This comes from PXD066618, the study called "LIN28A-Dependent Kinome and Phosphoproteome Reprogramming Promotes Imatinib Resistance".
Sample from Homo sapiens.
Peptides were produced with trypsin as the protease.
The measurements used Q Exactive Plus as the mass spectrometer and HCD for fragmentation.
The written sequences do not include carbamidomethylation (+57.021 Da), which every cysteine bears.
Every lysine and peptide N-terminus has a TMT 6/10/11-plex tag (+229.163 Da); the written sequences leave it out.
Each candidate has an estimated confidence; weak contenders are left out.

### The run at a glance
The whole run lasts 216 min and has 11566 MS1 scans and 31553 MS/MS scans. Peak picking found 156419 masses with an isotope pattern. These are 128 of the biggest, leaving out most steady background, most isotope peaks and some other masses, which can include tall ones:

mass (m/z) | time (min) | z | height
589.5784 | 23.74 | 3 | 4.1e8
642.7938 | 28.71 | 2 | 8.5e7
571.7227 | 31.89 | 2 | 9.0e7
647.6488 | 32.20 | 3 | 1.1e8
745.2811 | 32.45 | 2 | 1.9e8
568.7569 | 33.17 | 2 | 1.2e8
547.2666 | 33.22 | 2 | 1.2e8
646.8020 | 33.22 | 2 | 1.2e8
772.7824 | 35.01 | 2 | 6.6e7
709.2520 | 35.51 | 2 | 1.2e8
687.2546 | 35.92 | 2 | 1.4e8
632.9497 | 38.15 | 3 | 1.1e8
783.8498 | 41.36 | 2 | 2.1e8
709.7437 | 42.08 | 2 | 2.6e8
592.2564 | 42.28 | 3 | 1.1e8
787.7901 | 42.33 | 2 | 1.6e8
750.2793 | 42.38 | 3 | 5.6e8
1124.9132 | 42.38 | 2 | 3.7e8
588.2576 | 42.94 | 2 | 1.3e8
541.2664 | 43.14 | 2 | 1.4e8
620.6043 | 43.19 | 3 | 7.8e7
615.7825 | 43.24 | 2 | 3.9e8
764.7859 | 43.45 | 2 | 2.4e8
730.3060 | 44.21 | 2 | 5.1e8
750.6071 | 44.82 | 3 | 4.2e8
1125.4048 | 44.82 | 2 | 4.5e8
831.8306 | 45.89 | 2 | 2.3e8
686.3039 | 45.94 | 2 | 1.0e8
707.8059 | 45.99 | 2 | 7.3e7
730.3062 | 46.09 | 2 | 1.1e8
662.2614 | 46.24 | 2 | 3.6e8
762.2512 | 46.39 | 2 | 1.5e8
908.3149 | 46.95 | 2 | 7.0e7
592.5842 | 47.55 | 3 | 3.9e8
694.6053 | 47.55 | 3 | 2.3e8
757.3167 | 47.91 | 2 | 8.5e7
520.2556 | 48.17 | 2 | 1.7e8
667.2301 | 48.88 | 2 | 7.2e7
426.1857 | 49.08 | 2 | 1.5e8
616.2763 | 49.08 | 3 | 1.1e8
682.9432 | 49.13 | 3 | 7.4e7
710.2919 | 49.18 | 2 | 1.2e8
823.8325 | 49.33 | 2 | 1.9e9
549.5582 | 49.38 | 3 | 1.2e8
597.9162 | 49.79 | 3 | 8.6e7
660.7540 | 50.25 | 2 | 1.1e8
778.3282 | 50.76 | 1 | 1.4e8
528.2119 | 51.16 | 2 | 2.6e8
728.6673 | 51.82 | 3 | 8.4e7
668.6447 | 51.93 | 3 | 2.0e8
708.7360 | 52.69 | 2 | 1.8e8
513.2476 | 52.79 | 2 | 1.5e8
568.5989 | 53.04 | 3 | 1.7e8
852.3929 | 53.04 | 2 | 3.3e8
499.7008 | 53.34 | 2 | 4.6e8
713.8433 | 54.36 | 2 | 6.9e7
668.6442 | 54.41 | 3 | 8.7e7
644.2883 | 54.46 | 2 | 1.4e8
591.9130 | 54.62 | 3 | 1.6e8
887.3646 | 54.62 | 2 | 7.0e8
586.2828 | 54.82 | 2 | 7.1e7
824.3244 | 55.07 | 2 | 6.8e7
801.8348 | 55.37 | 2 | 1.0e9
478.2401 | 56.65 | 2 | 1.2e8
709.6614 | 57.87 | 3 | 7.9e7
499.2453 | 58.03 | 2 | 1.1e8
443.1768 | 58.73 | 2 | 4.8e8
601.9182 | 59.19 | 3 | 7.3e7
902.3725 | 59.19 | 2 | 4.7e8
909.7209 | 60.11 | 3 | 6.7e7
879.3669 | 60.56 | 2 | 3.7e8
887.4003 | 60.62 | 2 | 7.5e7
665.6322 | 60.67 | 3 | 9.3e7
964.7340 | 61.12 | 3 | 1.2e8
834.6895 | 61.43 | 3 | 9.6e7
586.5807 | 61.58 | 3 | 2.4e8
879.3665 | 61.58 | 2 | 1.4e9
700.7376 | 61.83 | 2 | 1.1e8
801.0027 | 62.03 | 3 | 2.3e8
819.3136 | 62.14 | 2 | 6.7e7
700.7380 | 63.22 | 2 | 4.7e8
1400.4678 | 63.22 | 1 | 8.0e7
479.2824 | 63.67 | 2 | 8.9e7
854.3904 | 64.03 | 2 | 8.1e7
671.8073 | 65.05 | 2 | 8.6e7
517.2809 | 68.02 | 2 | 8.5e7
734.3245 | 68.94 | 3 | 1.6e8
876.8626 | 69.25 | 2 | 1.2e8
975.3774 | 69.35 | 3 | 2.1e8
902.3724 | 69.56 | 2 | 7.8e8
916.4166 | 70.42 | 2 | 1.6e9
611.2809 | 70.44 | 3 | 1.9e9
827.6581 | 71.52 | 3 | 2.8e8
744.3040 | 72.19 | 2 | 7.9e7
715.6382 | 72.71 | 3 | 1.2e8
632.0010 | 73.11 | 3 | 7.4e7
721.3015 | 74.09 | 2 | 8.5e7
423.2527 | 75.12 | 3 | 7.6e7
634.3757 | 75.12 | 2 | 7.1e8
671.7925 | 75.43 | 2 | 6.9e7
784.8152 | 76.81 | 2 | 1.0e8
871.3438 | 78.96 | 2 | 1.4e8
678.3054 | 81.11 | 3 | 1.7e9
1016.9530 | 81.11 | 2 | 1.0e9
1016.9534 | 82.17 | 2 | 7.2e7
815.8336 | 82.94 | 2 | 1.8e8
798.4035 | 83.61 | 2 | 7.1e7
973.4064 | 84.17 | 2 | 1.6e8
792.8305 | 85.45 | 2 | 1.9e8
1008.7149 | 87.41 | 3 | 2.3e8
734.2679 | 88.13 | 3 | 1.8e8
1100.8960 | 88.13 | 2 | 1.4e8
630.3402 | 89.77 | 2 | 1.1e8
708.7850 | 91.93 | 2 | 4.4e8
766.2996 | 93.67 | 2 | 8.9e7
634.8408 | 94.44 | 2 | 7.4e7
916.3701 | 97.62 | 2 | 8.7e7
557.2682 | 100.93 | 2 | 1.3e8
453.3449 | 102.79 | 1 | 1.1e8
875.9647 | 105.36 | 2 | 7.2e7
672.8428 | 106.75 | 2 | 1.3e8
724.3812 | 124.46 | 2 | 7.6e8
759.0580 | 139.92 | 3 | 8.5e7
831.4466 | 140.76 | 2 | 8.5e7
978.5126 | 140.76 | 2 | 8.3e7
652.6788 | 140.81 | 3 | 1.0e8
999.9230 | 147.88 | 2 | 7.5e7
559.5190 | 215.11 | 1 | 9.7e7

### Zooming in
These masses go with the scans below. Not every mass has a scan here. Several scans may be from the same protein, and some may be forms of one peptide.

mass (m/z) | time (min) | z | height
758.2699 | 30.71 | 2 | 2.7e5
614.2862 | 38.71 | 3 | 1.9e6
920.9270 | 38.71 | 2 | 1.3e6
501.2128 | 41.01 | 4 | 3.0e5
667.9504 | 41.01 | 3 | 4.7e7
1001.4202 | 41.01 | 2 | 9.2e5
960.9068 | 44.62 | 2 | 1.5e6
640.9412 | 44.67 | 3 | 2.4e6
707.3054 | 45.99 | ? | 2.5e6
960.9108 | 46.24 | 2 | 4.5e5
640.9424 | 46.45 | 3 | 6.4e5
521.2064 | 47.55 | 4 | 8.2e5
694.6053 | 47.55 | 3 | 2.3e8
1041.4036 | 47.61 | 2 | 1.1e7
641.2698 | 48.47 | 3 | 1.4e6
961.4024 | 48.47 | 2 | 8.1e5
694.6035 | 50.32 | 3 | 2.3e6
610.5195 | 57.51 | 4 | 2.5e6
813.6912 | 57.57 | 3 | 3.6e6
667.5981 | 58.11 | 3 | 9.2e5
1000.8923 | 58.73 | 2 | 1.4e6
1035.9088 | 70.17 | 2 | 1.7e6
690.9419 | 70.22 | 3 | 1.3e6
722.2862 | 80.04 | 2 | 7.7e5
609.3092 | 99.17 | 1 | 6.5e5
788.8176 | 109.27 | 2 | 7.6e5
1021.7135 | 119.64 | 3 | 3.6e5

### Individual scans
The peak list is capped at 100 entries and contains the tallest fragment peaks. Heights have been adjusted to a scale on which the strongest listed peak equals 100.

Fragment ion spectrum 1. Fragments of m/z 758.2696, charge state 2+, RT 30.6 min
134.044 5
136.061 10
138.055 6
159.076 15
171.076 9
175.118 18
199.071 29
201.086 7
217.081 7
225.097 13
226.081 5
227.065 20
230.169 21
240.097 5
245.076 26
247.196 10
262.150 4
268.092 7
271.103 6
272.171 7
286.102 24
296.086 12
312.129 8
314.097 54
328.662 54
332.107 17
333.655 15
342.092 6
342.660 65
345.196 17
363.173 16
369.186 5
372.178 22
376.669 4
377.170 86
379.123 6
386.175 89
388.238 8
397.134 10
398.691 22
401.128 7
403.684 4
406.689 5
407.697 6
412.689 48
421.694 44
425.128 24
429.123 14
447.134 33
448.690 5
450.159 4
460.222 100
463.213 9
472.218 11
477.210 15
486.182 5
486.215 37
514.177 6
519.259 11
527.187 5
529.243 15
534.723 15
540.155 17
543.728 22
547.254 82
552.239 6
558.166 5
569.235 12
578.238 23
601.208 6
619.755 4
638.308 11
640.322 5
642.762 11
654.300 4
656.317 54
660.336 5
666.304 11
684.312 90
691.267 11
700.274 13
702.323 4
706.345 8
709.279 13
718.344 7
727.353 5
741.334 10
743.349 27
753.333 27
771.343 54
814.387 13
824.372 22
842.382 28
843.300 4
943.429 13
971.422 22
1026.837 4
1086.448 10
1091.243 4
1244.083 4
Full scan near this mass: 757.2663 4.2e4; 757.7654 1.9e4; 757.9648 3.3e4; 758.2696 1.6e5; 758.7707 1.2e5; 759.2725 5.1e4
Leading candidate: DDSHSAEDS[+79.9663]ED
Est. probability: 0.99
Identified fragments: 134.044 [y1 +D]; 345.196 [b1 +D]; 460.222 [b2 +D]; 547.254 [b3 +S]; 684.312 [b4 +H]; 771.343 [b5 +S]; 386.175 [b5++]; 842.382 [b6 +A]; 421.694 [b6++]; 971.422 [b7 +E]; 486.215 [b7++]; 1086.448 [b8 +D]; 543.728 [b8++]; 245.076 [y2-H2O]; 332.107 [y3-H3PO4]; 447.134 [y4-H3PO4]; 529.243 [b3-H2O]; 666.304 [b4-H2O]; 753.333 [b5-H2O]; 377.170 [b5-H2O++]; 824.372 [b6-H2O]; 412.689 [b6-H2O++]; 477.210 [b7-H2O++]; 534.723 [b8-H2O++]; 578.238 [b9-H3PO4++]; 642.762 [b10-H3PO4++]; 519.259 [a3]; 656.317 [a4]; 743.349 [a5]; 814.387 [a6]; 943.429 [a7]; 709.279 [parent-H3PO4++]; 159.076 [int(SA)]; 201.086 [int(AE)]; 225.097 [int(SH)]; 312.129 [int(SHS)]; 230.169 [tag ion]

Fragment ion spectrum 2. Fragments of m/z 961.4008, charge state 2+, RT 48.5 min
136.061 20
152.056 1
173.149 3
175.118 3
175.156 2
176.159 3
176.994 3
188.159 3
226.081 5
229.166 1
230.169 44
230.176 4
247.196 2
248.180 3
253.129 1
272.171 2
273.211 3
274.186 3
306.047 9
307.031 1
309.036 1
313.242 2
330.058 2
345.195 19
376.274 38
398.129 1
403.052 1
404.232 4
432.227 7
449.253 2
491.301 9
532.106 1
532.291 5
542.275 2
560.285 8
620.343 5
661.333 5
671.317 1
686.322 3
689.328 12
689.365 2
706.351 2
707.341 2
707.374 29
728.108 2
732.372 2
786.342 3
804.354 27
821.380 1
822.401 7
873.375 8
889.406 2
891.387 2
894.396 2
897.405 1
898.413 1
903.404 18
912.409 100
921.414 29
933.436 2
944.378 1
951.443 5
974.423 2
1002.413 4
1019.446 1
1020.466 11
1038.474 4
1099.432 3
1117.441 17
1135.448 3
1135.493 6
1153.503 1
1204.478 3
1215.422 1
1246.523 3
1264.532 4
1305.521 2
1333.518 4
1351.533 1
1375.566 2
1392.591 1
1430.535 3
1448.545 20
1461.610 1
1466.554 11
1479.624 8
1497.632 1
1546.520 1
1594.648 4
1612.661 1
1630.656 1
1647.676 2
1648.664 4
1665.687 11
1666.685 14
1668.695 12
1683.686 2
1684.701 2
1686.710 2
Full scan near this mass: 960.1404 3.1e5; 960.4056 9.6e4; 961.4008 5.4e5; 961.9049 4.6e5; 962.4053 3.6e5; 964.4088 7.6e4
Leading candidate: N[+0.9840]S[+79.9663]QEDSEDSEDK
Est. probability: 0.90
Identified fragments: 376.274 [y1 +K]; 491.301 [y2 +D]; 620.343 [y3 +E]; 707.374 [y4 +S]; 822.401 [y5 +D]; 951.443 [y6 +E]; 1038.474 [y7 +S]; 1153.503 [y8 +D]; 345.195 [b1 +N[+0.9840]]; 1215.422 [b8]; 1546.520 [b11 +SED]; 689.365 [y4-H2O]; 933.436 [y6-H2O]; 1020.466 [y7-H2O]; 1135.493 [y8-H2O]; 1264.532 [y9-H2O]; 1392.591 [y10-H2O]; 1479.624 [y11-H3PO4]; 542.275 [b3-H3PO4]; 671.317 [b4-H3PO4]; 786.342 [b5-H3PO4]; 873.375 [b6-H3PO4]; 1002.413 [b7-H3PO4]; 1117.441 [b8-H3PO4]; 1204.478 [b9-H3PO4]; 1333.518 [b10-H3PO4]; 1448.545 [b11-H3PO4]; 912.409 [parent-H3PO4++]; 230.169 [tag ion]

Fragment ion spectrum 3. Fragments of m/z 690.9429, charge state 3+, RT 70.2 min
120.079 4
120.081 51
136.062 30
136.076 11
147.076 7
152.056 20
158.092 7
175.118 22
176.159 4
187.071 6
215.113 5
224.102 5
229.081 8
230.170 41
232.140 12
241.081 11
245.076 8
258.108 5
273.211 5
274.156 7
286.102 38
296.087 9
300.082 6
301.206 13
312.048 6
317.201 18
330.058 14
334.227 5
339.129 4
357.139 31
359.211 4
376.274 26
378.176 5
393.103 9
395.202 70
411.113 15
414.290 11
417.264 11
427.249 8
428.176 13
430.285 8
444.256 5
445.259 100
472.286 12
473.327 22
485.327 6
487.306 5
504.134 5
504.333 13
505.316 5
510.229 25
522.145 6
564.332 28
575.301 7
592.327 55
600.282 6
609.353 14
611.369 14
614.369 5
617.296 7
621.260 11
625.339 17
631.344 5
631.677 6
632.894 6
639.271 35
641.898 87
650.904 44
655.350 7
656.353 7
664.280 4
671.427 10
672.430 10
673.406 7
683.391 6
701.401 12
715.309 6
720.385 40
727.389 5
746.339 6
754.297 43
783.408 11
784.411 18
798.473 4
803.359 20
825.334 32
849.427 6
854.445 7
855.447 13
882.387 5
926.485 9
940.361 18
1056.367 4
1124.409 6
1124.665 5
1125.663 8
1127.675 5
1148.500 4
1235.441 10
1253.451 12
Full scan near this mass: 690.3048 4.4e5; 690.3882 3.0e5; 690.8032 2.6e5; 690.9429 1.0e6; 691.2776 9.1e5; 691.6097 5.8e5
Leading candidate: SQFQES[+79.9663]DDADEDYGR
Est. probability: 0.99
Identified fragments: 175.118 [y1 +R]; 232.140 [y2 +G]; 395.202 [y3 +Y]; 510.229 [y4 +D]; 639.271 [y5 +E]; 754.297 [y6 +D]; 825.334 [y7 +A]; 940.361 [y8 +D]; 317.201 [b1 +S]; 445.259 [b2 +Q]; 592.327 [b3 +F]; 720.385 [b4 +Q]; 849.427 [b5 +E]; 158.092 [y1-NH3]; 215.113 [y2-NH3]; 378.176 [y3-NH3]; 621.260 [y5-H2O]; 1124.409 [y10-H3PO4]; 1253.451 [y11-H3PO4]; 427.249 [b2-H2O]; 575.301 [b3-NH3]; 1148.500 [b8-H3PO4]; 417.264 [a2]; 564.332 [a3]; 187.071 [int(DA)]; 245.076 [int(DE)]; 258.108 [int(QE)]; 120.081 [immonium F]; 136.076 [immonium Y]; 230.170 [tag ion]

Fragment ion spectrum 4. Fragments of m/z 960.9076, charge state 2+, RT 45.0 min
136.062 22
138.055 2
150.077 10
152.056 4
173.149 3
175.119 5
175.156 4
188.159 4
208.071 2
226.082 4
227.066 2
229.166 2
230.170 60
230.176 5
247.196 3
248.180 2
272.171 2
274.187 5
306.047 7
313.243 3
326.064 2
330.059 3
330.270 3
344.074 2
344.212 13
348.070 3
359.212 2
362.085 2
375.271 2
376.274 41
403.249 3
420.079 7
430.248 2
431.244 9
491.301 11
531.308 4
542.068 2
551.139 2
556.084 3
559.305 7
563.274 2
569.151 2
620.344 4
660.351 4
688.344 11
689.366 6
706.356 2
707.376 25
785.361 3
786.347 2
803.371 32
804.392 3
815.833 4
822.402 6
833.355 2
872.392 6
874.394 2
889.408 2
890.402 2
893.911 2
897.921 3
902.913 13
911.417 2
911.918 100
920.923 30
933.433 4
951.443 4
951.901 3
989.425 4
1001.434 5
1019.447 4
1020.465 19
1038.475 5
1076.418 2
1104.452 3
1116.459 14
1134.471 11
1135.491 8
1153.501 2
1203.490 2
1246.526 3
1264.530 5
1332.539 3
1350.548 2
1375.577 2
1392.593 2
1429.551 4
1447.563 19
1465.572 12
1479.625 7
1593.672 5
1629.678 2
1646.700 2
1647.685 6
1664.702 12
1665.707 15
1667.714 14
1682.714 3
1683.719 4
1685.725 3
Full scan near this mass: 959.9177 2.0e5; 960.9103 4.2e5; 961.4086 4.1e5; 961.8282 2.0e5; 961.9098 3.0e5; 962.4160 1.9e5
Relative to scan 2, the neutral mass is about 0.99 Da lighter. Recurring here: that scan's y1, y2, y3, y4, y5 and y6. Moved by the same mass: scan 2's b1 to 344.212.
Leading candidate: NSQEDS[+79.9663]EDSEDK
Est. probability: 0.98
Identified fragments: 376.274 [y1 +K]; 491.301 [y2 +D]; 620.344 [y3 +E]; 707.376 [y4 +S]; 822.402 [y5 +D]; 951.443 [y6 +E]; 344.212 [b1 +N]; 431.244 [b2 +S]; 559.305 [b3 +Q]; 688.344 [b4 +E]; 803.371 [b5 +D]; 689.366 [y4-H2O]; 804.392 [y5-H2O]; 933.433 [y6-H2O]; 1020.465 [y7-H3PO4]; 1135.491 [y8-H3PO4]; 1264.530 [y9-H3PO4]; 1392.593 [y10-H3PO4]; 1479.625 [y11-H3PO4]; 785.361 [b5-H2O]; 786.347 [b5-NH3]; 872.392 [b6-H3PO4]; 1001.434 [b7-H3PO4]; 1116.459 [b8-H3PO4]; 1203.490 [b9-H3PO4]; 1332.539 [b10-H3PO4]; 1447.563 [b11-H3PO4]; 403.249 [a2]; 531.308 [a3]; 660.351 [a4]; 911.918 [parent-H3PO4++]; 951.901 [parent-H2O++]; 230.170 [tag ion]

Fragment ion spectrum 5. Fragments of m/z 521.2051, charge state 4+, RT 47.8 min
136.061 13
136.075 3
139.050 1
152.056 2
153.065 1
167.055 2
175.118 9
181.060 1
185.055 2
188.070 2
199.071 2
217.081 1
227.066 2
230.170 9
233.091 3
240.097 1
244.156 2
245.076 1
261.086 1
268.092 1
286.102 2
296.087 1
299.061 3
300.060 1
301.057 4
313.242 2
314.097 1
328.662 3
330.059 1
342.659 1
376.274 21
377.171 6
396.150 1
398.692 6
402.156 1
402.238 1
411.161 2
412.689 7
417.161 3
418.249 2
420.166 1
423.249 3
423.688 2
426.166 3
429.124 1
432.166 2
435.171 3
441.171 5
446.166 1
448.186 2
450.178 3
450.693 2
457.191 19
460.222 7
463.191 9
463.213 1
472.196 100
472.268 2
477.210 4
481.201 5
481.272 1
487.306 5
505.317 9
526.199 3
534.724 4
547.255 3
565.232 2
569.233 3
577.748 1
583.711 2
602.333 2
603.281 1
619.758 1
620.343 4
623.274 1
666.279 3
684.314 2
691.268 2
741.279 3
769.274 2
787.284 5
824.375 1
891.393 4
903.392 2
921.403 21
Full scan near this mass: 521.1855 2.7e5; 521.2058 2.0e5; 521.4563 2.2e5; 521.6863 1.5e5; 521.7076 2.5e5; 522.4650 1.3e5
Relative to scan 1, this peptide measures about 566.27 Da heavier. The peaks in common include that scan's b2, b3 and b4.
Leading candidate: DDSHS[+79.9663]AEDS[+79.9663]EDEK
Est. probability: 0.99
Identified fragments: 376.274 [y1 +K]; 505.317 [y2 +E]; 620.343 [y3 +D]; 460.222 [b2 +DD]; 547.255 [b3 +S]; 684.314 [b4 +H]; 342.659 [b4++]; 526.199 [b7++ +S[+79.9663]AE]; 583.711 [b8++ +D]; 487.306 [y2-H2O]; 244.156 [y2-H2O++]; 602.333 [y3-H2O]; 450.178 [y5-NH3++]; 377.171 [b5-H3PO4++]; 824.375 [b6-H3PO4]; 412.689 [b6-H3PO4++]; 477.210 [b7-H3PO4++]; 534.724 [b8-H3PO4++]; 230.170 [tag ion]

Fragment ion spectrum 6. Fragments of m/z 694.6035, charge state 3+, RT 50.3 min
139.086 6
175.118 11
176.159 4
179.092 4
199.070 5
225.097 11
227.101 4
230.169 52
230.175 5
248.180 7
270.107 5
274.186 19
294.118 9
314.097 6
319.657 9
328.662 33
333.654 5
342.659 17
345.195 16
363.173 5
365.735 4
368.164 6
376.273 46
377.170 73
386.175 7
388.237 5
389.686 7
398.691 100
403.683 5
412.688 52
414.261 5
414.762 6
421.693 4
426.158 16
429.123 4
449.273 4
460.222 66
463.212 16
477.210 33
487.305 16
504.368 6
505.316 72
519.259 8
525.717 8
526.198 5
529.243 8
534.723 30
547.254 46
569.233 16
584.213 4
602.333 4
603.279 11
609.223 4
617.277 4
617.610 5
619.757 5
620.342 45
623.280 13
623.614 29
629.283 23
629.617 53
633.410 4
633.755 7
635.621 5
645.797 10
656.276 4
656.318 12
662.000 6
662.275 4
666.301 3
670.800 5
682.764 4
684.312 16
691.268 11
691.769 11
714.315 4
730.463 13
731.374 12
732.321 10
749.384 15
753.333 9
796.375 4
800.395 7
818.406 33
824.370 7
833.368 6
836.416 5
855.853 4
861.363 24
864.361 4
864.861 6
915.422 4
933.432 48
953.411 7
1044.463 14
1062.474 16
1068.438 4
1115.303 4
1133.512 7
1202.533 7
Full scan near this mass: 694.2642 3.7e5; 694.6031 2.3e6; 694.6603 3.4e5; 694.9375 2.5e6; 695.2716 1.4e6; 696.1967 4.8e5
Same neutral mass as scan 5, at another charge, but 2 min later. Shared peaks include that scan's b2, b3, b4, b4++, b7++, y1, y2 and y3.
Leading candidate: DDSHS[+79.9663]AEDS[+79.9663]EDEK
Est. probability: 0.99
Identified fragments: 376.273 [y1 +K]; 505.316 [y2 +E]; 620.342 [y3 +D]; 749.384 [y4 +E]; 345.195 [b1 +D]; 460.222 [b2 +D]; 547.254 [b3 +S]; 684.312 [b4 +H]; 342.659 [b4++]; 426.158 [b5++ +S[+79.9663]]; 526.198 [b7++ +AE]; 487.305 [y2-H2O]; 602.333 [y3-H2O]; 731.374 [y4-H2O]; 818.406 [y5-H3PO4]; 933.432 [y6-H3PO4]; 1062.474 [y7-H3PO4]; 1133.512 [y8-H3PO4]; 529.243 [b3-H2O]; 666.301 [b4-H2O]; 333.654 [b4-H2O++]; 753.333 [b5-H3PO4]; 377.170 [b5-H3PO4++]; 824.370 [b6-H3PO4]; 412.688 [b6-H3PO4++]; 953.411 [b7-H3PO4]; 477.210 [b7-H3PO4++]; 1068.438 [b8-H3PO4]; 534.723 [b8-H3PO4++]; 519.259 [a3]; 656.318 [a4]; 225.097 [int(SH)]; 230.169 [tag ion]

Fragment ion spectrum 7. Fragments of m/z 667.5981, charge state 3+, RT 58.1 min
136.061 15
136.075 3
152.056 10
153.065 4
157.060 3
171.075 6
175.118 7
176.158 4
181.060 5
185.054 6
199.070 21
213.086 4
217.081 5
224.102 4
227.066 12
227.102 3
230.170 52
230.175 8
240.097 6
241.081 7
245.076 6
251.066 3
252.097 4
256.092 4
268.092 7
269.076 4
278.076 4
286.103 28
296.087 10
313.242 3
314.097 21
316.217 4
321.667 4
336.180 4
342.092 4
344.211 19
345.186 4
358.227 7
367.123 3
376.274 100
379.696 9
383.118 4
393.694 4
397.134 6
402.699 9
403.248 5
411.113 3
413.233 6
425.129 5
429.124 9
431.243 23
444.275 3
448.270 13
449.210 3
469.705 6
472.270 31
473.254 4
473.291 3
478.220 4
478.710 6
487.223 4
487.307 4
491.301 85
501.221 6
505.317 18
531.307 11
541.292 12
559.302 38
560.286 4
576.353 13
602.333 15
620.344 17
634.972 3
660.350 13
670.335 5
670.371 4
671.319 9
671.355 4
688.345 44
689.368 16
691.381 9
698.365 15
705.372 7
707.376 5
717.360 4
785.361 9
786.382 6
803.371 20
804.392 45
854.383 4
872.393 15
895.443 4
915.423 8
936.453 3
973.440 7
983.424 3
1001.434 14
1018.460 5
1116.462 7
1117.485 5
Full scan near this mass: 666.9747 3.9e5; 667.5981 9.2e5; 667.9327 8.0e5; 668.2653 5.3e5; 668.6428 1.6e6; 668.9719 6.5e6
Relative to scan 4, the neutral mass is about 79.97 Da heavier. Recurring here: scan 4's b1, b2, b3, b4, b5, y1, y2 and y3.
Leading candidate: NSQEDS[+79.9663]EDS[+79.9663]EDK
Est. probability: 0.99
Identified fragments: 376.274 [y1 +K]; 491.301 [y2 +D]; 620.344 [y3 +E]; 344.211 [b1 +N]; 431.243 [b2 +S]; 559.302 [b3 +Q]; 688.345 [b4 +E]; 803.371 [b5 +D]; 473.291 [y2-H2O]; 602.333 [y3-H2O]; 689.368 [y4-H3PO4]; 345.186 [y4-H3PO4++]; 804.392 [y5-H3PO4]; 402.699 [y5-H3PO4++]; 413.233 [b2-H2O]; 541.292 [b3-H2O]; 670.335 [b4-H2O]; 671.319 [b4-NH3]; 785.361 [b5-H2O]; 872.393 [b6-H3PO4]; 1001.434 [b7-H3PO4]; 1116.462 [b8-H3PO4]; 316.217 [a1]; 403.248 [a2]; 531.307 [a3]; 660.350 [a4]; 217.081 [int(ED-CO)]; 227.066 [int(ED-H2O)]; 245.076 [int(ED)]; 230.170 [tag ion]

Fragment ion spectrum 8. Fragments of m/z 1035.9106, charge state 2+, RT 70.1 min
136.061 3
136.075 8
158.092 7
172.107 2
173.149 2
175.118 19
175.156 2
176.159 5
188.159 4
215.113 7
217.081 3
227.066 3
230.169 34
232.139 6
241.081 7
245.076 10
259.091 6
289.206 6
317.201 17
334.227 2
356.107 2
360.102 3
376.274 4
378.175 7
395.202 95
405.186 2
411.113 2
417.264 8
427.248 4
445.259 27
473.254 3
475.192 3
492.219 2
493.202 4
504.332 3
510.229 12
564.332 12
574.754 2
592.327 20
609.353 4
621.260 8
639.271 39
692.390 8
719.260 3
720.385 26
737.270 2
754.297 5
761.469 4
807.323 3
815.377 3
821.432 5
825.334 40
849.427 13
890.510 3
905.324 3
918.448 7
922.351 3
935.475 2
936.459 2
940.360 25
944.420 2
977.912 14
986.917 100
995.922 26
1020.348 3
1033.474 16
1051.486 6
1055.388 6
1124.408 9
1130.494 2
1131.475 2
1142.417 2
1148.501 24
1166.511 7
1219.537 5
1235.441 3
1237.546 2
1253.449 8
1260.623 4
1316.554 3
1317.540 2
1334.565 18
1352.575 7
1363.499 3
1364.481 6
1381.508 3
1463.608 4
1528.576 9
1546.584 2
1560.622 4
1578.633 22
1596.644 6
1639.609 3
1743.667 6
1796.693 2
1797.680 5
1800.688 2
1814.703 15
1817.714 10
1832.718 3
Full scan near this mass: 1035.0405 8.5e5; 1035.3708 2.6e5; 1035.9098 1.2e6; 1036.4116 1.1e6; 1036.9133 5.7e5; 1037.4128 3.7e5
Same neutral mass as scan 3, at another charge and at about the same time. The peaks in common include scan 3's y1, y2, y3, y4, y5, y6, y7 and y8.
Leading candidate: SQFQES[+79.9663]DDADEDYGR
Est. probability: 0.99
Identified fragments: 175.118 [y1 +R]; 232.139 [y2 +G]; 395.202 [y3 +Y]; 510.229 [y4 +D]; 639.271 [y5 +E]; 754.297 [y6 +D]; 825.334 [y7 +A]; 940.360 [y8 +D]; 1055.388 [y9 +D]; 317.201 [b1 +S]; 445.259 [b2 +Q]; 592.327 [b3 +F]; 720.385 [b4 +Q]; 849.427 [b5 +E]; 158.092 [y1-NH3]; 215.113 [y2-NH3]; 378.175 [y3-NH3]; 492.219 [y4-H2O]; 493.202 [y4-NH3]; 621.260 [y5-H2O]; 737.270 [y6-NH3]; 807.323 [y7-H2O]; 922.351 [y8-H2O]; 1124.408 [y10-H3PO4]; 1253.449 [y11-H3PO4]; 1381.508 [y12-H3PO4]; 1528.576 [y13-H3PO4]; 427.248 [b2-H2O]; 918.448 [b6-H3PO4]; 1033.474 [b7-H3PO4]; 1148.501 [b8-H3PO4]; 1219.537 [b9-H3PO4]; 1334.565 [b10-H3PO4]; 1463.608 [b11-H3PO4]; 1578.633 [b12-H3PO4]; 289.206 [a1]; 417.264 [a2]; 564.332 [a3]; 692.390 [a4]; 821.432 [a5]; 986.917 [parent-H3PO4++]; 217.081 [int(DE-CO)]; 227.066 [int(DE-H2O)]; 245.076 [int(DE)]; 360.102 [int(DED)]; 136.075 [immonium Y]; 230.169 [tag ion]

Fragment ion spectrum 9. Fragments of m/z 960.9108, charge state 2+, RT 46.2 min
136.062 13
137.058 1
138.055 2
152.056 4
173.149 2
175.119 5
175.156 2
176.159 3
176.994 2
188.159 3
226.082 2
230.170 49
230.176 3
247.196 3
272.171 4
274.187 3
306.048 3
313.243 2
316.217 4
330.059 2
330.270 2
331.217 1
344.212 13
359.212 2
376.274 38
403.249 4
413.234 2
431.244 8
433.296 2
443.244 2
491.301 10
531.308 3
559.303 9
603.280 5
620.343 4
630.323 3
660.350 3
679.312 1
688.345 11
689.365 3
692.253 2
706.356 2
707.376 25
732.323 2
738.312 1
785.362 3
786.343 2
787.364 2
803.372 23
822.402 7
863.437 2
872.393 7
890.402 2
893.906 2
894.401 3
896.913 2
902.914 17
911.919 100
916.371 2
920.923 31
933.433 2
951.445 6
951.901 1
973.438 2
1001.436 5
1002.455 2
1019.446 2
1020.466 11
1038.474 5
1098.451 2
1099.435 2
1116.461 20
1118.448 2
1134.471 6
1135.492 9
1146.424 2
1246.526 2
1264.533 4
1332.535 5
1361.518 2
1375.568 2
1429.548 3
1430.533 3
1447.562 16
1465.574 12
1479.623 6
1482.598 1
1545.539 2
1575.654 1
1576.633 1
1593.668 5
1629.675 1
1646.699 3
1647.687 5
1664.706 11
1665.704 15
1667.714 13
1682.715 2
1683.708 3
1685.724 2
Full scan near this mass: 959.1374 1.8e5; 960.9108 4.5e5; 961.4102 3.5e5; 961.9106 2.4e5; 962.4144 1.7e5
The same precursor as scan 4. Shared peaks include scan 4's b4, b5, y1, y2, y3, y4, y5 and y6.
Leading candidate: NSQEDS[+79.9663]EDSEDK
Est. probability: 0.99
Identified fragments: 376.274 [y1 +K]; 491.301 [y2 +D]; 620.343 [y3 +E]; 707.376 [y4 +S]; 822.402 [y5 +D]; 951.445 [y6 +E]; 1118.448 [y7 +S[+79.9663]]; 344.212 [b1 +N]; 431.244 [b2 +S]; 559.303 [b3 +Q]; 688.345 [b4 +E]; 803.372 [b5 +D]; 1545.539 [b11]; 689.365 [y4-H2O]; 933.433 [y6-H2O]; 1020.466 [y7-H3PO4]; 1135.492 [y8-H3PO4]; 1264.533 [y9-H3PO4]; 1479.623 [y11-H3PO4]; 413.234 [b2-H2O]; 785.362 [b5-H2O]; 786.343 [b5-NH3]; 872.393 [b6-H3PO4]; 1001.436 [b7-H3PO4]; 1116.461 [b8-H3PO4]; 1332.535 [b10-H3PO4]; 1447.562 [b11-H3PO4]; 316.217 [a1]; 403.249 [a2]; 531.308 [a3]; 660.350 [a4]; 911.919 [parent-H3PO4++]; 951.901 [parent-H2O++]; 230.170 [tag ion]

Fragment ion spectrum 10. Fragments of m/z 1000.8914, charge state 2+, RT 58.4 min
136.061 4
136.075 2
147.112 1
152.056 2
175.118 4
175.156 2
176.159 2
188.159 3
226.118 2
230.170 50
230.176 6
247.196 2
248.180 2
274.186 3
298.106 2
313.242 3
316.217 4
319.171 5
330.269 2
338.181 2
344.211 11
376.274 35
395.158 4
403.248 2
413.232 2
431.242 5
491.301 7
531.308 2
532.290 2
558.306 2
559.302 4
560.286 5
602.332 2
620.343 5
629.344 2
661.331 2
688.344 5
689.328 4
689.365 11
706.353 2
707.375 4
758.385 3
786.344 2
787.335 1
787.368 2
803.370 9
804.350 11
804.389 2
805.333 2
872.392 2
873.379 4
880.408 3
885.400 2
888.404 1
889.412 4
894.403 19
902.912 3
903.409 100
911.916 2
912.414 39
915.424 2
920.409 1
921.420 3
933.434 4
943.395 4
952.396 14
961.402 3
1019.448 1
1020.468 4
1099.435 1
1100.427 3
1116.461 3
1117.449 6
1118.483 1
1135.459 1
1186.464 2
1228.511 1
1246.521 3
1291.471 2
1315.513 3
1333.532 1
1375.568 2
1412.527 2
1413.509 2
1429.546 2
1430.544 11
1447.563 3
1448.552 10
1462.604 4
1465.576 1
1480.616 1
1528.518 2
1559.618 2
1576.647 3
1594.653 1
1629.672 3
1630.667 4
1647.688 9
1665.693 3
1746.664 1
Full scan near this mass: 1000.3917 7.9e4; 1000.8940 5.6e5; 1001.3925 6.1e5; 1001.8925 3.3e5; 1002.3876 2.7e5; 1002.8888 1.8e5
The same neutral mass as scan 7, in a different charge state and at about the same time. The peaks in common include that scan's b1, b2, b3, b4, b5, y1, y2 and y3.
Leading candidate: NSQEDS[+79.9663]EDS[+79.9663]EDK
Est. probability: 0.99
Identified fragments: 376.274 [y1 +K]; 491.301 [y2 +D]; 620.343 [y3 +E]; 787.335 [y4 +S[+79.9663]]; 344.211 [b1 +N]; 431.242 [b2 +S]; 559.302 [b3 +Q]; 688.344 [b4 +E]; 803.370 [b5 +D]; 602.332 [y3-H2O]; 689.365 [y4-H3PO4]; 804.389 [y5-H3PO4]; 933.434 [y6-H3PO4]; 1100.427 [y7-H3PO4]; 413.232 [b2-H2O]; 786.344 [b5-NH3]; 872.392 [b6-H3PO4]; 1116.461 [b8-H3PO4]; 316.217 [a1]; 403.248 [a2]; 531.308 [a3]; 230.170 [tag ion]

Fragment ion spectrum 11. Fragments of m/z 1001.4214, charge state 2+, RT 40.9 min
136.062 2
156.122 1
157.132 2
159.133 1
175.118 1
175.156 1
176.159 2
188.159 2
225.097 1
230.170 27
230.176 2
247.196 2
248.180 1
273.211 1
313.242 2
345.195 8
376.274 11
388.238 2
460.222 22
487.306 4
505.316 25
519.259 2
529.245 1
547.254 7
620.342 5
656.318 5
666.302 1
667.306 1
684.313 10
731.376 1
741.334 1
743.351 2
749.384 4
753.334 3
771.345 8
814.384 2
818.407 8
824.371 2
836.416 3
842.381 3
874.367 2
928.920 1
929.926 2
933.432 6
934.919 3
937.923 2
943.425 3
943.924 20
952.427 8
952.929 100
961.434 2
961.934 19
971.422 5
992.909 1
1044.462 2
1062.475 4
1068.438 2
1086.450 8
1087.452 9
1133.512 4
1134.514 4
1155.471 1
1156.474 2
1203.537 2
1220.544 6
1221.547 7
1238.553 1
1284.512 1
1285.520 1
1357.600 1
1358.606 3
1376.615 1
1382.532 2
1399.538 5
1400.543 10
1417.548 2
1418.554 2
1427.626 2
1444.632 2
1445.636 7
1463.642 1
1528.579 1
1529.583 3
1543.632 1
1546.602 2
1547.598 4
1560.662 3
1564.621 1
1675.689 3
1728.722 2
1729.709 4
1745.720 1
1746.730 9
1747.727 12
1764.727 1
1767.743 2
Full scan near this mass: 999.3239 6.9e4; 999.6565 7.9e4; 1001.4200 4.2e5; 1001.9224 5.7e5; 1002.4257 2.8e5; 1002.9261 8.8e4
Relative to scan 6, this peptide measures about 79.96 Da lighter. The peaks in common include scan 6's b1, b2, b3, b4, y1, y2, y3 and y4.
Leading candidate: DDSHSAEDS[+79.9663]EDEK
Est. probability: 0.99
Identified fragments: 376.274 [y1 +K]; 505.316 [y2 +E]; 620.342 [y3 +D]; 749.384 [y4 +E]; 345.195 [b1 +D]; 460.222 [b2 +D]; 547.254 [b3 +S]; 684.313 [b4 +H]; 771.345 [b5 +S]; 842.381 [b6 +A]; 971.422 [b7 +E]; 1086.450 [b8 +D]; 487.306 [y2-H2O]; 731.376 [y4-H2O]; 818.407 [y5-H3PO4]; 933.432 [y6-H3PO4]; 1062.475 [y7-H3PO4]; 1133.512 [y8-H3PO4]; 1220.544 [y9-H3PO4]; 1357.600 [y10-H3PO4]; 1444.632 [y11-H3PO4]; 529.245 [b3-H2O]; 666.302 [b4-H2O]; 753.334 [b5-H2O]; 824.371 [b6-H2O]; 1068.438 [b8-H2O]; 1155.471 [b9-H3PO4]; 1284.512 [b10-H3PO4]; 1399.538 [b11-H3PO4]; 1528.579 [b12-H3PO4]; 519.259 [a3]; 656.318 [a4]; 743.351 [a5]; 814.384 [a6]; 943.425 [a7]; 952.427 [parent-H3PO4++]; 992.909 [parent-NH3++]; 230.170 [tag ion]; 1087.452 [b8 isotope]; 1134.514 [y8-H3PO4 isotope]; 1221.547 [y9-H3PO4 isotope]; 1285.520 [b10-H3PO4 isotope]

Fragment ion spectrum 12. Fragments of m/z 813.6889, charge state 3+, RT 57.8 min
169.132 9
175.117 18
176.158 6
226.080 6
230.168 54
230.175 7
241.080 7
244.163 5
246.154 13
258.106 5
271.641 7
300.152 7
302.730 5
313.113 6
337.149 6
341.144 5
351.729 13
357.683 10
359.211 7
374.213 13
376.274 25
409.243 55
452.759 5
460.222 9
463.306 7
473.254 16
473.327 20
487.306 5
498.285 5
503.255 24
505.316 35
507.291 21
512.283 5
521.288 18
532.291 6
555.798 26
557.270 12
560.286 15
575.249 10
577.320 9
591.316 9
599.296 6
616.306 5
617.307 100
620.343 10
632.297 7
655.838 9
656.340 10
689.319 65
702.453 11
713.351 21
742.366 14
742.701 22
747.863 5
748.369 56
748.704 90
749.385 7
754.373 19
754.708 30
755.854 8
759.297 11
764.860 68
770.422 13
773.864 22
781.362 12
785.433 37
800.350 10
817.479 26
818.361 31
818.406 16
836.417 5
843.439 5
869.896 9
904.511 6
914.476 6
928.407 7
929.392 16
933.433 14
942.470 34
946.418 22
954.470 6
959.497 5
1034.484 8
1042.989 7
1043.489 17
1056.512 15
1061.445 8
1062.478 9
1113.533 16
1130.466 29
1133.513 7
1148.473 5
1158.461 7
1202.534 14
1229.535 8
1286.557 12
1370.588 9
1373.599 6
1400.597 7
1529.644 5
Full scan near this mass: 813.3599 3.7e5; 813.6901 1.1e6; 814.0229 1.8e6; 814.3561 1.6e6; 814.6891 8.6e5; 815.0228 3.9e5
Relative to scan 5, this peptide measures about 357.25 Da heavier. Recurring here: that scan's y1, y2 and y3. Moved by the same mass, divided by the ion's charge: that scan's b2 to 817.479 (b3 here), b3 to 904.511 (b4 here), b4++ to 521.288 (b5++ here).
Leading candidate: KDDSHS[+79.9663]AEDS[+79.9663]EDEK
Est. probability: 0.99
Identified fragments: 376.274 [y1 +K]; 505.316 [y2 +E]; 620.343 [y3 +D]; 749.385 [y4 +E]; 702.453 [b2 +KD]; 351.729 [b2++]; 817.479 [b3 +D]; 409.243 [b3++]; 904.511 [b4 +S]; 452.759 [b4++]; 521.288 [b5++ +H]; 487.306 [y2-H2O]; 818.406 [y5-H3PO4]; 933.433 [y6-H3PO4]; 1062.478 [y7-H3PO4]; 1133.513 [y8-H3PO4]; 512.283 [b5-H2O++]; 555.798 [b6-H3PO4++]; 591.316 [b7-H3PO4++]; 655.838 [b8-H3PO4++]; 713.351 [b9-H3PO4++]; 230.168 [tag ion]; 656.340 [b8-H3PO4++ isotope]

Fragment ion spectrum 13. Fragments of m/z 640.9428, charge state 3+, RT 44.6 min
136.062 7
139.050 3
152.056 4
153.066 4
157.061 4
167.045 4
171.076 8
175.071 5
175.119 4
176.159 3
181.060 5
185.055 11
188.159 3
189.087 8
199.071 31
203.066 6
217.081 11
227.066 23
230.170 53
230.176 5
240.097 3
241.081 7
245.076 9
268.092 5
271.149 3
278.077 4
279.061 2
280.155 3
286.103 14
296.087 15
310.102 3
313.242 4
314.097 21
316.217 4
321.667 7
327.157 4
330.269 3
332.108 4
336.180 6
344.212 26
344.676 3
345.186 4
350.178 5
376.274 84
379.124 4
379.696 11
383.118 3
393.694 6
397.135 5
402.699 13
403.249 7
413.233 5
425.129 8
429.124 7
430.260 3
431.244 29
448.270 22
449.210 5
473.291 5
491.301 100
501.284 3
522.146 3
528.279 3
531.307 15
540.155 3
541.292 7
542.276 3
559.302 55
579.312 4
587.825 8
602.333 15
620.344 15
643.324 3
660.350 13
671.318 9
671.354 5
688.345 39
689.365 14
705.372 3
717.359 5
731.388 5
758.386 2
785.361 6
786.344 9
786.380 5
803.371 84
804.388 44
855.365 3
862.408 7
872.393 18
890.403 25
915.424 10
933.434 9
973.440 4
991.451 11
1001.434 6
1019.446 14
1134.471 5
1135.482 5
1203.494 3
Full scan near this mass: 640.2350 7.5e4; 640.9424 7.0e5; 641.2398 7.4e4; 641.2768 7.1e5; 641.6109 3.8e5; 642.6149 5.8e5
Same neutral mass as scan 9, at another charge, but 2 min earlier. A modification may sit on another residue here, which would move the fragments between the two sites. Recurring here: that scan's b1, b2, b3, b4, b5, y1, y2 and y3.
Leading candidate: NSQEDSEDS[+79.9663]EDK
Est. probability: 0.99
Identified fragments: 376.274 [y1 +K]; 491.301 [y2 +D]; 620.344 [y3 +E]; 344.212 [b1 +N]; 431.244 [b2 +S]; 559.302 [b3 +Q]; 688.345 [b4 +E]; 803.371 [b5 +D]; 890.403 [b6 +S]; 1019.446 [b7 +E]; 1134.471 [b8 +D]; 473.291 [y2-H2O]; 602.333 [y3-H2O]; 689.365 [y4-H3PO4]; 345.186 [y4-H3PO4++]; 804.388 [y5-H3PO4]; 402.699 [y5-H3PO4++]; 933.434 [y6-H3PO4]; 1135.482 [y8-H3PO4]; 413.233 [b2-H2O]; 541.292 [b3-H2O]; 542.276 [b3-NH3]; 671.318 [b4-NH3]; 785.361 [b5-H2O]; 786.344 [b5-NH3]; 872.393 [b6-H2O]; 1001.434 [b7-H2O]; 1203.494 [b9-H3PO4]; 316.217 [a1]; 403.249 [a2]; 531.307 [a3]; 660.350 [a4]; 862.408 [a6]; 991.451 [a7]; 175.071 [int(DS-CO)]; 185.055 [int(DS-H2O)]; 189.087 [int(SE-CO)]; 199.071 [int(SE-H2O)]; 203.066 [int(DS)]; 217.081 [int(SE)]; 227.066 [int(ED-H2O)]; 245.076 [int(ED)]; 314.097 [int(EDS-H2O)]; 332.108 [int(EDS)]; 230.170 [tag ion]

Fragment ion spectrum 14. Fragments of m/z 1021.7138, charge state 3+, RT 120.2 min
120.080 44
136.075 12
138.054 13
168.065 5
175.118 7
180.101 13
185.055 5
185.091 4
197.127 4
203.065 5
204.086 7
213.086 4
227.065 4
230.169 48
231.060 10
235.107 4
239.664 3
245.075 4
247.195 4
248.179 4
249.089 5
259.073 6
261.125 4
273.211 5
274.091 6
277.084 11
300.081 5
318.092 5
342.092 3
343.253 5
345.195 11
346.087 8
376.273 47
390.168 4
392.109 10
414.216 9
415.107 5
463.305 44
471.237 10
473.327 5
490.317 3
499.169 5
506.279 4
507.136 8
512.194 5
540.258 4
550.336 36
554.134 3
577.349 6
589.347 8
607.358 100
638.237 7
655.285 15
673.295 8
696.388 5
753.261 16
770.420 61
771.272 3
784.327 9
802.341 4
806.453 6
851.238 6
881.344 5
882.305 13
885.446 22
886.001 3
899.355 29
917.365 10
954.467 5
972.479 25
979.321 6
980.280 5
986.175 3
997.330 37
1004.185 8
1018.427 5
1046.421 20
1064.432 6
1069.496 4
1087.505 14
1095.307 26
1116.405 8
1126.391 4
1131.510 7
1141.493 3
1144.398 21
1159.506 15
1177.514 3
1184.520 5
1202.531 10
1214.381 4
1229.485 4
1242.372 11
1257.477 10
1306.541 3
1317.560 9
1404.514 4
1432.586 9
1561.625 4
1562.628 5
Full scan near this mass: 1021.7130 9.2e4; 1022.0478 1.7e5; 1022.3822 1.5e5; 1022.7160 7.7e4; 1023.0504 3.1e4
Leading candidate: DS[+79.9663]GS[+79.9663]DEDFLM[+15.9949]EDDDDSDYGSSK
Est. probability: 0.99
Identified fragments: 376.273 [y1 +K]; 463.305 [y2 +S]; 550.336 [y3 +S]; 607.358 [y4 +G]; 770.420 [y5 +Y]; 885.446 [y6 +D]; 972.479 [y7 +S]; 1087.505 [y8 +D]; 1202.531 [y9 +D]; 1317.560 [y10 +D]; 1432.586 [y11 +D]; 1561.625 [y12 +E]; 345.195 [b1 +D]; 512.194 [b2 +S[+79.9663]]; 851.238 [b5 +GS[+79.9663]D]; 980.280 [b6 +E]; 1095.307 [b7 +D]; 1242.372 [b8 +F]; 589.347 [y4-H2O]; 954.467 [y7-H2O]; 1069.496 [y8-H2O]; 1184.520 [y9-H2O]; 414.216 [b2-H3PO4]; 471.237 [b3-H3PO4]; 638.237 [b4-H3PO4]; 753.261 [b5-H3PO4]; 882.305 [b6-H3PO4]; 997.330 [b7-H3PO4]; 1144.398 [b8-H3PO4]; 1257.477 [b9-H3PO4]; 1404.514 [b10-H3PO4]; 1214.381 [a8]; 185.055 [int(DS-H2O)]; 203.065 [int(DS)]; 227.065 [int(DE-H2O)]; 231.060 [int(DD)]; 245.075 [int(DE)]; 249.089 [int(M[+15.9949]E-CO)]; 259.073 [int(M[+15.9949]E-H2O)]; 261.125 [int(LM[+15.9949])]; 277.084 [int(M[+15.9949]E)]; 300.081 [int(DDS-H2O)]; 318.092 [int(DDS)]; 346.087 [int(DDD)]; 390.168 [int(LM[+15.9949]E)]; 392.109 [int(M[+15.9949]ED)]; 507.136 [int(M[+15.9949]EDD)]; 120.080 [immonium F]; 136.075 [immonium Y]; 230.169 [tag ion]; 1562.628 [y12 isotope]

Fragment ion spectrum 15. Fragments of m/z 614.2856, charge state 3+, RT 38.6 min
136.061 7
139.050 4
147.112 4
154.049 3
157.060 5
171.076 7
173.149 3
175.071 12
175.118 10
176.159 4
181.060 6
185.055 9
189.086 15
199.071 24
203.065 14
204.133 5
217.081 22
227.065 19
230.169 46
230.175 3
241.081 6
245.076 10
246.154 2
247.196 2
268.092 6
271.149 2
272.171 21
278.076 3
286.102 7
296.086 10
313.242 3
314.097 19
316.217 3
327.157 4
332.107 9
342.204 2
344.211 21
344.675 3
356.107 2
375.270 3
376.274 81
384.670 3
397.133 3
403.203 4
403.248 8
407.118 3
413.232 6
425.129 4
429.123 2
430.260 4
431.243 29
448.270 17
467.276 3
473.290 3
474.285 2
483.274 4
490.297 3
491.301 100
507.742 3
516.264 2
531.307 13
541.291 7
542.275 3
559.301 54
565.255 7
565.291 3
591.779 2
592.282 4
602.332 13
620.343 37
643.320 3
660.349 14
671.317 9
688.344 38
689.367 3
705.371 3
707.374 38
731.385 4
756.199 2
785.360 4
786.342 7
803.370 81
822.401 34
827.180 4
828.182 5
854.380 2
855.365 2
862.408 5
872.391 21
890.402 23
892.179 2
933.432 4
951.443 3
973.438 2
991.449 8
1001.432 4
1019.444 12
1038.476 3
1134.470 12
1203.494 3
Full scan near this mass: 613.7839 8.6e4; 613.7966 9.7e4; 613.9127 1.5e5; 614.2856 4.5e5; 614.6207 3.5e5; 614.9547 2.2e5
Against scan 4, the neutral mass is about 79.97 Da lighter. Recurring here: that scan's b4, b5, y1, y2, y3, y4, y5 and y6.
Leading candidate: NSQEDSEDSEDK
Est. probability: 0.99
Identified fragments: 376.274 [y1 +K]; 491.301 [y2 +D]; 246.154 [y2++]; 620.343 [y3 +E]; 707.374 [y4 +S]; 822.401 [y5 +D]; 951.443 [y6 +E]; 1038.476 [y7 +S]; 344.211 [b1 +N]; 431.243 [b2 +S]; 559.301 [b3 +Q]; 688.344 [b4 +E]; 803.370 [b5 +D]; 890.402 [b6 +S]; 1019.444 [b7 +E]; 1134.470 [b8 +D]; 473.290 [y2-H2O]; 602.332 [y3-H2O]; 689.367 [y4-H2O]; 933.432 [y6-H2O]; 413.232 [b2-H2O]; 541.291 [b3-H2O]; 542.275 [b3-NH3]; 671.317 [b4-NH3]; 785.360 [b5-H2O]; 786.342 [b5-NH3]; 872.391 [b6-H2O]; 1001.432 [b7-H2O]; 1203.494 [b9-H2O]; 316.217 [a1]; 403.248 [a2]; 531.307 [a3]; 660.349 [a4]; 862.408 [a6]; 991.449 [a7]; 175.071 [int(DS-CO)]; 185.055 [int(DS-H2O)]; 189.086 [int(SE-CO)]; 199.071 [int(SE-H2O)]; 203.065 [int(DS)]; 217.081 [int(SE)]; 227.065 [int(ED-H2O)]; 245.076 [int(ED)]; 314.097 [int(EDS-H2O)]; 332.107 [int(EDS)]; 230.169 [tag ion]

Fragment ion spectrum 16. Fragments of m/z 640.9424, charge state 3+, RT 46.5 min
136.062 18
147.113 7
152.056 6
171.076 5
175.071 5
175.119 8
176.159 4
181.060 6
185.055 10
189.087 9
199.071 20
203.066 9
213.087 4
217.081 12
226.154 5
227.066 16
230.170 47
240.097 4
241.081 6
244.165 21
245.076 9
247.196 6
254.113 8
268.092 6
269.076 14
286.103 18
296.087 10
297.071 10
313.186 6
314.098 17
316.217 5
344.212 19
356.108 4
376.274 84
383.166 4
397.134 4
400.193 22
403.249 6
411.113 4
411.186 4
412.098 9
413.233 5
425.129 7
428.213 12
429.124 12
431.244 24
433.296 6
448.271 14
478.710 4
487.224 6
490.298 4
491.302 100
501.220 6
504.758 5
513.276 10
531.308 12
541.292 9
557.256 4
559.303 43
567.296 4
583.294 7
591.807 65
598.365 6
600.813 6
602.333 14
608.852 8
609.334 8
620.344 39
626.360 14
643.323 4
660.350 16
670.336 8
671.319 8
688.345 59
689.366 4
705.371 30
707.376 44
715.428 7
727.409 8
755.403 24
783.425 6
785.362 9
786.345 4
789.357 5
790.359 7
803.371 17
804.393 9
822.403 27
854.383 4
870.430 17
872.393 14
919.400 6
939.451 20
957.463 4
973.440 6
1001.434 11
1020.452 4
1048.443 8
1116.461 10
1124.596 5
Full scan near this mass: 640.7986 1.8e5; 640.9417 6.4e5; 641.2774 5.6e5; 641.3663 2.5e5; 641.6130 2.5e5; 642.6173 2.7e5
The same precursor as scan 13, but 2 min later. A modification may sit on another residue here, which would move the fragments between the two sites. The peaks in common include scan 13's b1, b2, b3, b4, b5, y1, y2 and y3.
Leading candidate: NSQEDS[+79.9663]EDSEDK
Est. probability: 0.99
Identified fragments: 376.274 [y1 +K]; 491.302 [y2 +D]; 620.344 [y3 +E]; 707.376 [y4 +S]; 822.403 [y5 +D]; 344.212 [b1 +N]; 431.244 [b2 +S]; 559.303 [b3 +Q]; 688.345 [b4 +E]; 803.371 [b5 +D]; 602.333 [y3-H2O]; 689.366 [y4-H2O]; 804.393 [y5-H2O]; 413.233 [b2-H2O]; 541.292 [b3-H2O]; 670.336 [b4-H2O]; 671.319 [b4-NH3]; 785.362 [b5-H2O]; 786.345 [b5-NH3]; 872.393 [b6-H3PO4]; 1001.434 [b7-H3PO4]; 1116.461 [b8-H3PO4]; 316.217 [a1]; 403.249 [a2]; 531.308 [a3]; 660.350 [a4]; 175.071 [int(DS-CO)]; 185.055 [int(DS-H2O)]; 189.087 [int(SE-CO)]; 199.071 [int(SE-H2O)]; 203.066 [int(DS)]; 217.081 [int(SE)]; 227.066 [int(ED-H2O)]; 245.076 [int(ED)]; 230.170 [tag ion]

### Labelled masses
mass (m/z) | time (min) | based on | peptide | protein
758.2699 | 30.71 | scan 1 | DDSHSAEDS[+79.9663]ED | NUCKS1
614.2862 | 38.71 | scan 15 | NSQEDSEDSEDK | NUCKS1
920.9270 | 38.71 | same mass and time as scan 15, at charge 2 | NSQEDSEDSEDK | NUCKS1
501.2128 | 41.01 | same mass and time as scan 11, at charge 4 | DDSHSAEDS[+79.9663]EDEK | NUCKS1
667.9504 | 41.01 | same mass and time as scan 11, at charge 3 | DDSHSAEDS[+79.9663]EDEK | NUCKS1
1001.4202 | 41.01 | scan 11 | DDSHSAEDS[+79.9663]EDEK | NUCKS1
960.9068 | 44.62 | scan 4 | NSQEDS[+79.9663]EDSEDK | NUCKS1
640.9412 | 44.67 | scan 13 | NSQEDSEDS[+79.9663]EDK | NUCKS1
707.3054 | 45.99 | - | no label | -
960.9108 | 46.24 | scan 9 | NSQEDS[+79.9663]EDSEDK | NUCKS1
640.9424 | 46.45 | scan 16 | NSQEDS[+79.9663]EDSEDK | NUCKS1
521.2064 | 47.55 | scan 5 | DDSHS[+79.9663]AEDS[+79.9663]EDEK | NUCKS1
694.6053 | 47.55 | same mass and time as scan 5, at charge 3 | DDSHS[+79.9663]AEDS[+79.9663]EDEK | NUCKS1
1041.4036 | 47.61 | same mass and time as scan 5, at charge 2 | DDSHS[+79.9663]AEDS[+79.9663]EDEK | NUCKS1
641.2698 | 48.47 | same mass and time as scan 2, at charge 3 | N[+0.9840]S[+79.9663]QEDSEDSEDK | NUCKS1
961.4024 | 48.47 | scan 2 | N[+0.9840]S[+79.9663]QEDSEDSEDK | NUCKS1
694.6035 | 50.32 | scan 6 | DDSHS[+79.9663]AEDS[+79.9663]EDEK | NUCKS1
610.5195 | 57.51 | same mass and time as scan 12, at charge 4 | KDDSHS[+79.9663]AEDS[+79.9663]EDEK | NUCKS1
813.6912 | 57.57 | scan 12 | KDDSHS[+79.9663]AEDS[+79.9663]EDEK | NUCKS1
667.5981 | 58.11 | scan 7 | NSQEDS[+79.9663]EDS[+79.9663]EDK | NUCKS1
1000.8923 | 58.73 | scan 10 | NSQEDS[+79.9663]EDS[+79.9663]EDK | NUCKS1
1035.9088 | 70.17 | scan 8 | SQFQES[+79.9663]DDADEDYGR | NUCKS1
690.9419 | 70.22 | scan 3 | SQFQES[+79.9663]DDADEDYGR | NUCKS1
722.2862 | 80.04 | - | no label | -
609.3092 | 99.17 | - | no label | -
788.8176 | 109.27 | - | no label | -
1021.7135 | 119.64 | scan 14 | DS[+79.9663]GS[+79.9663]DEDFLM[+15.9949]EDDDDSDYGSSK | NUCKS1

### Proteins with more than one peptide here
- Scans 1, 2, 3, 4, 5, 6, 7, 8, 9, 10, 11, 12, 13, 14, 15 and 16: 6 peptides of Nuclear ubiquitous casein and cyclin-dependent kinase substrate 1 (NUCKS1, Q9H1E3). These scans cover residues 14-28, 53-64, 70-83 and 129-150 of its 243 residues.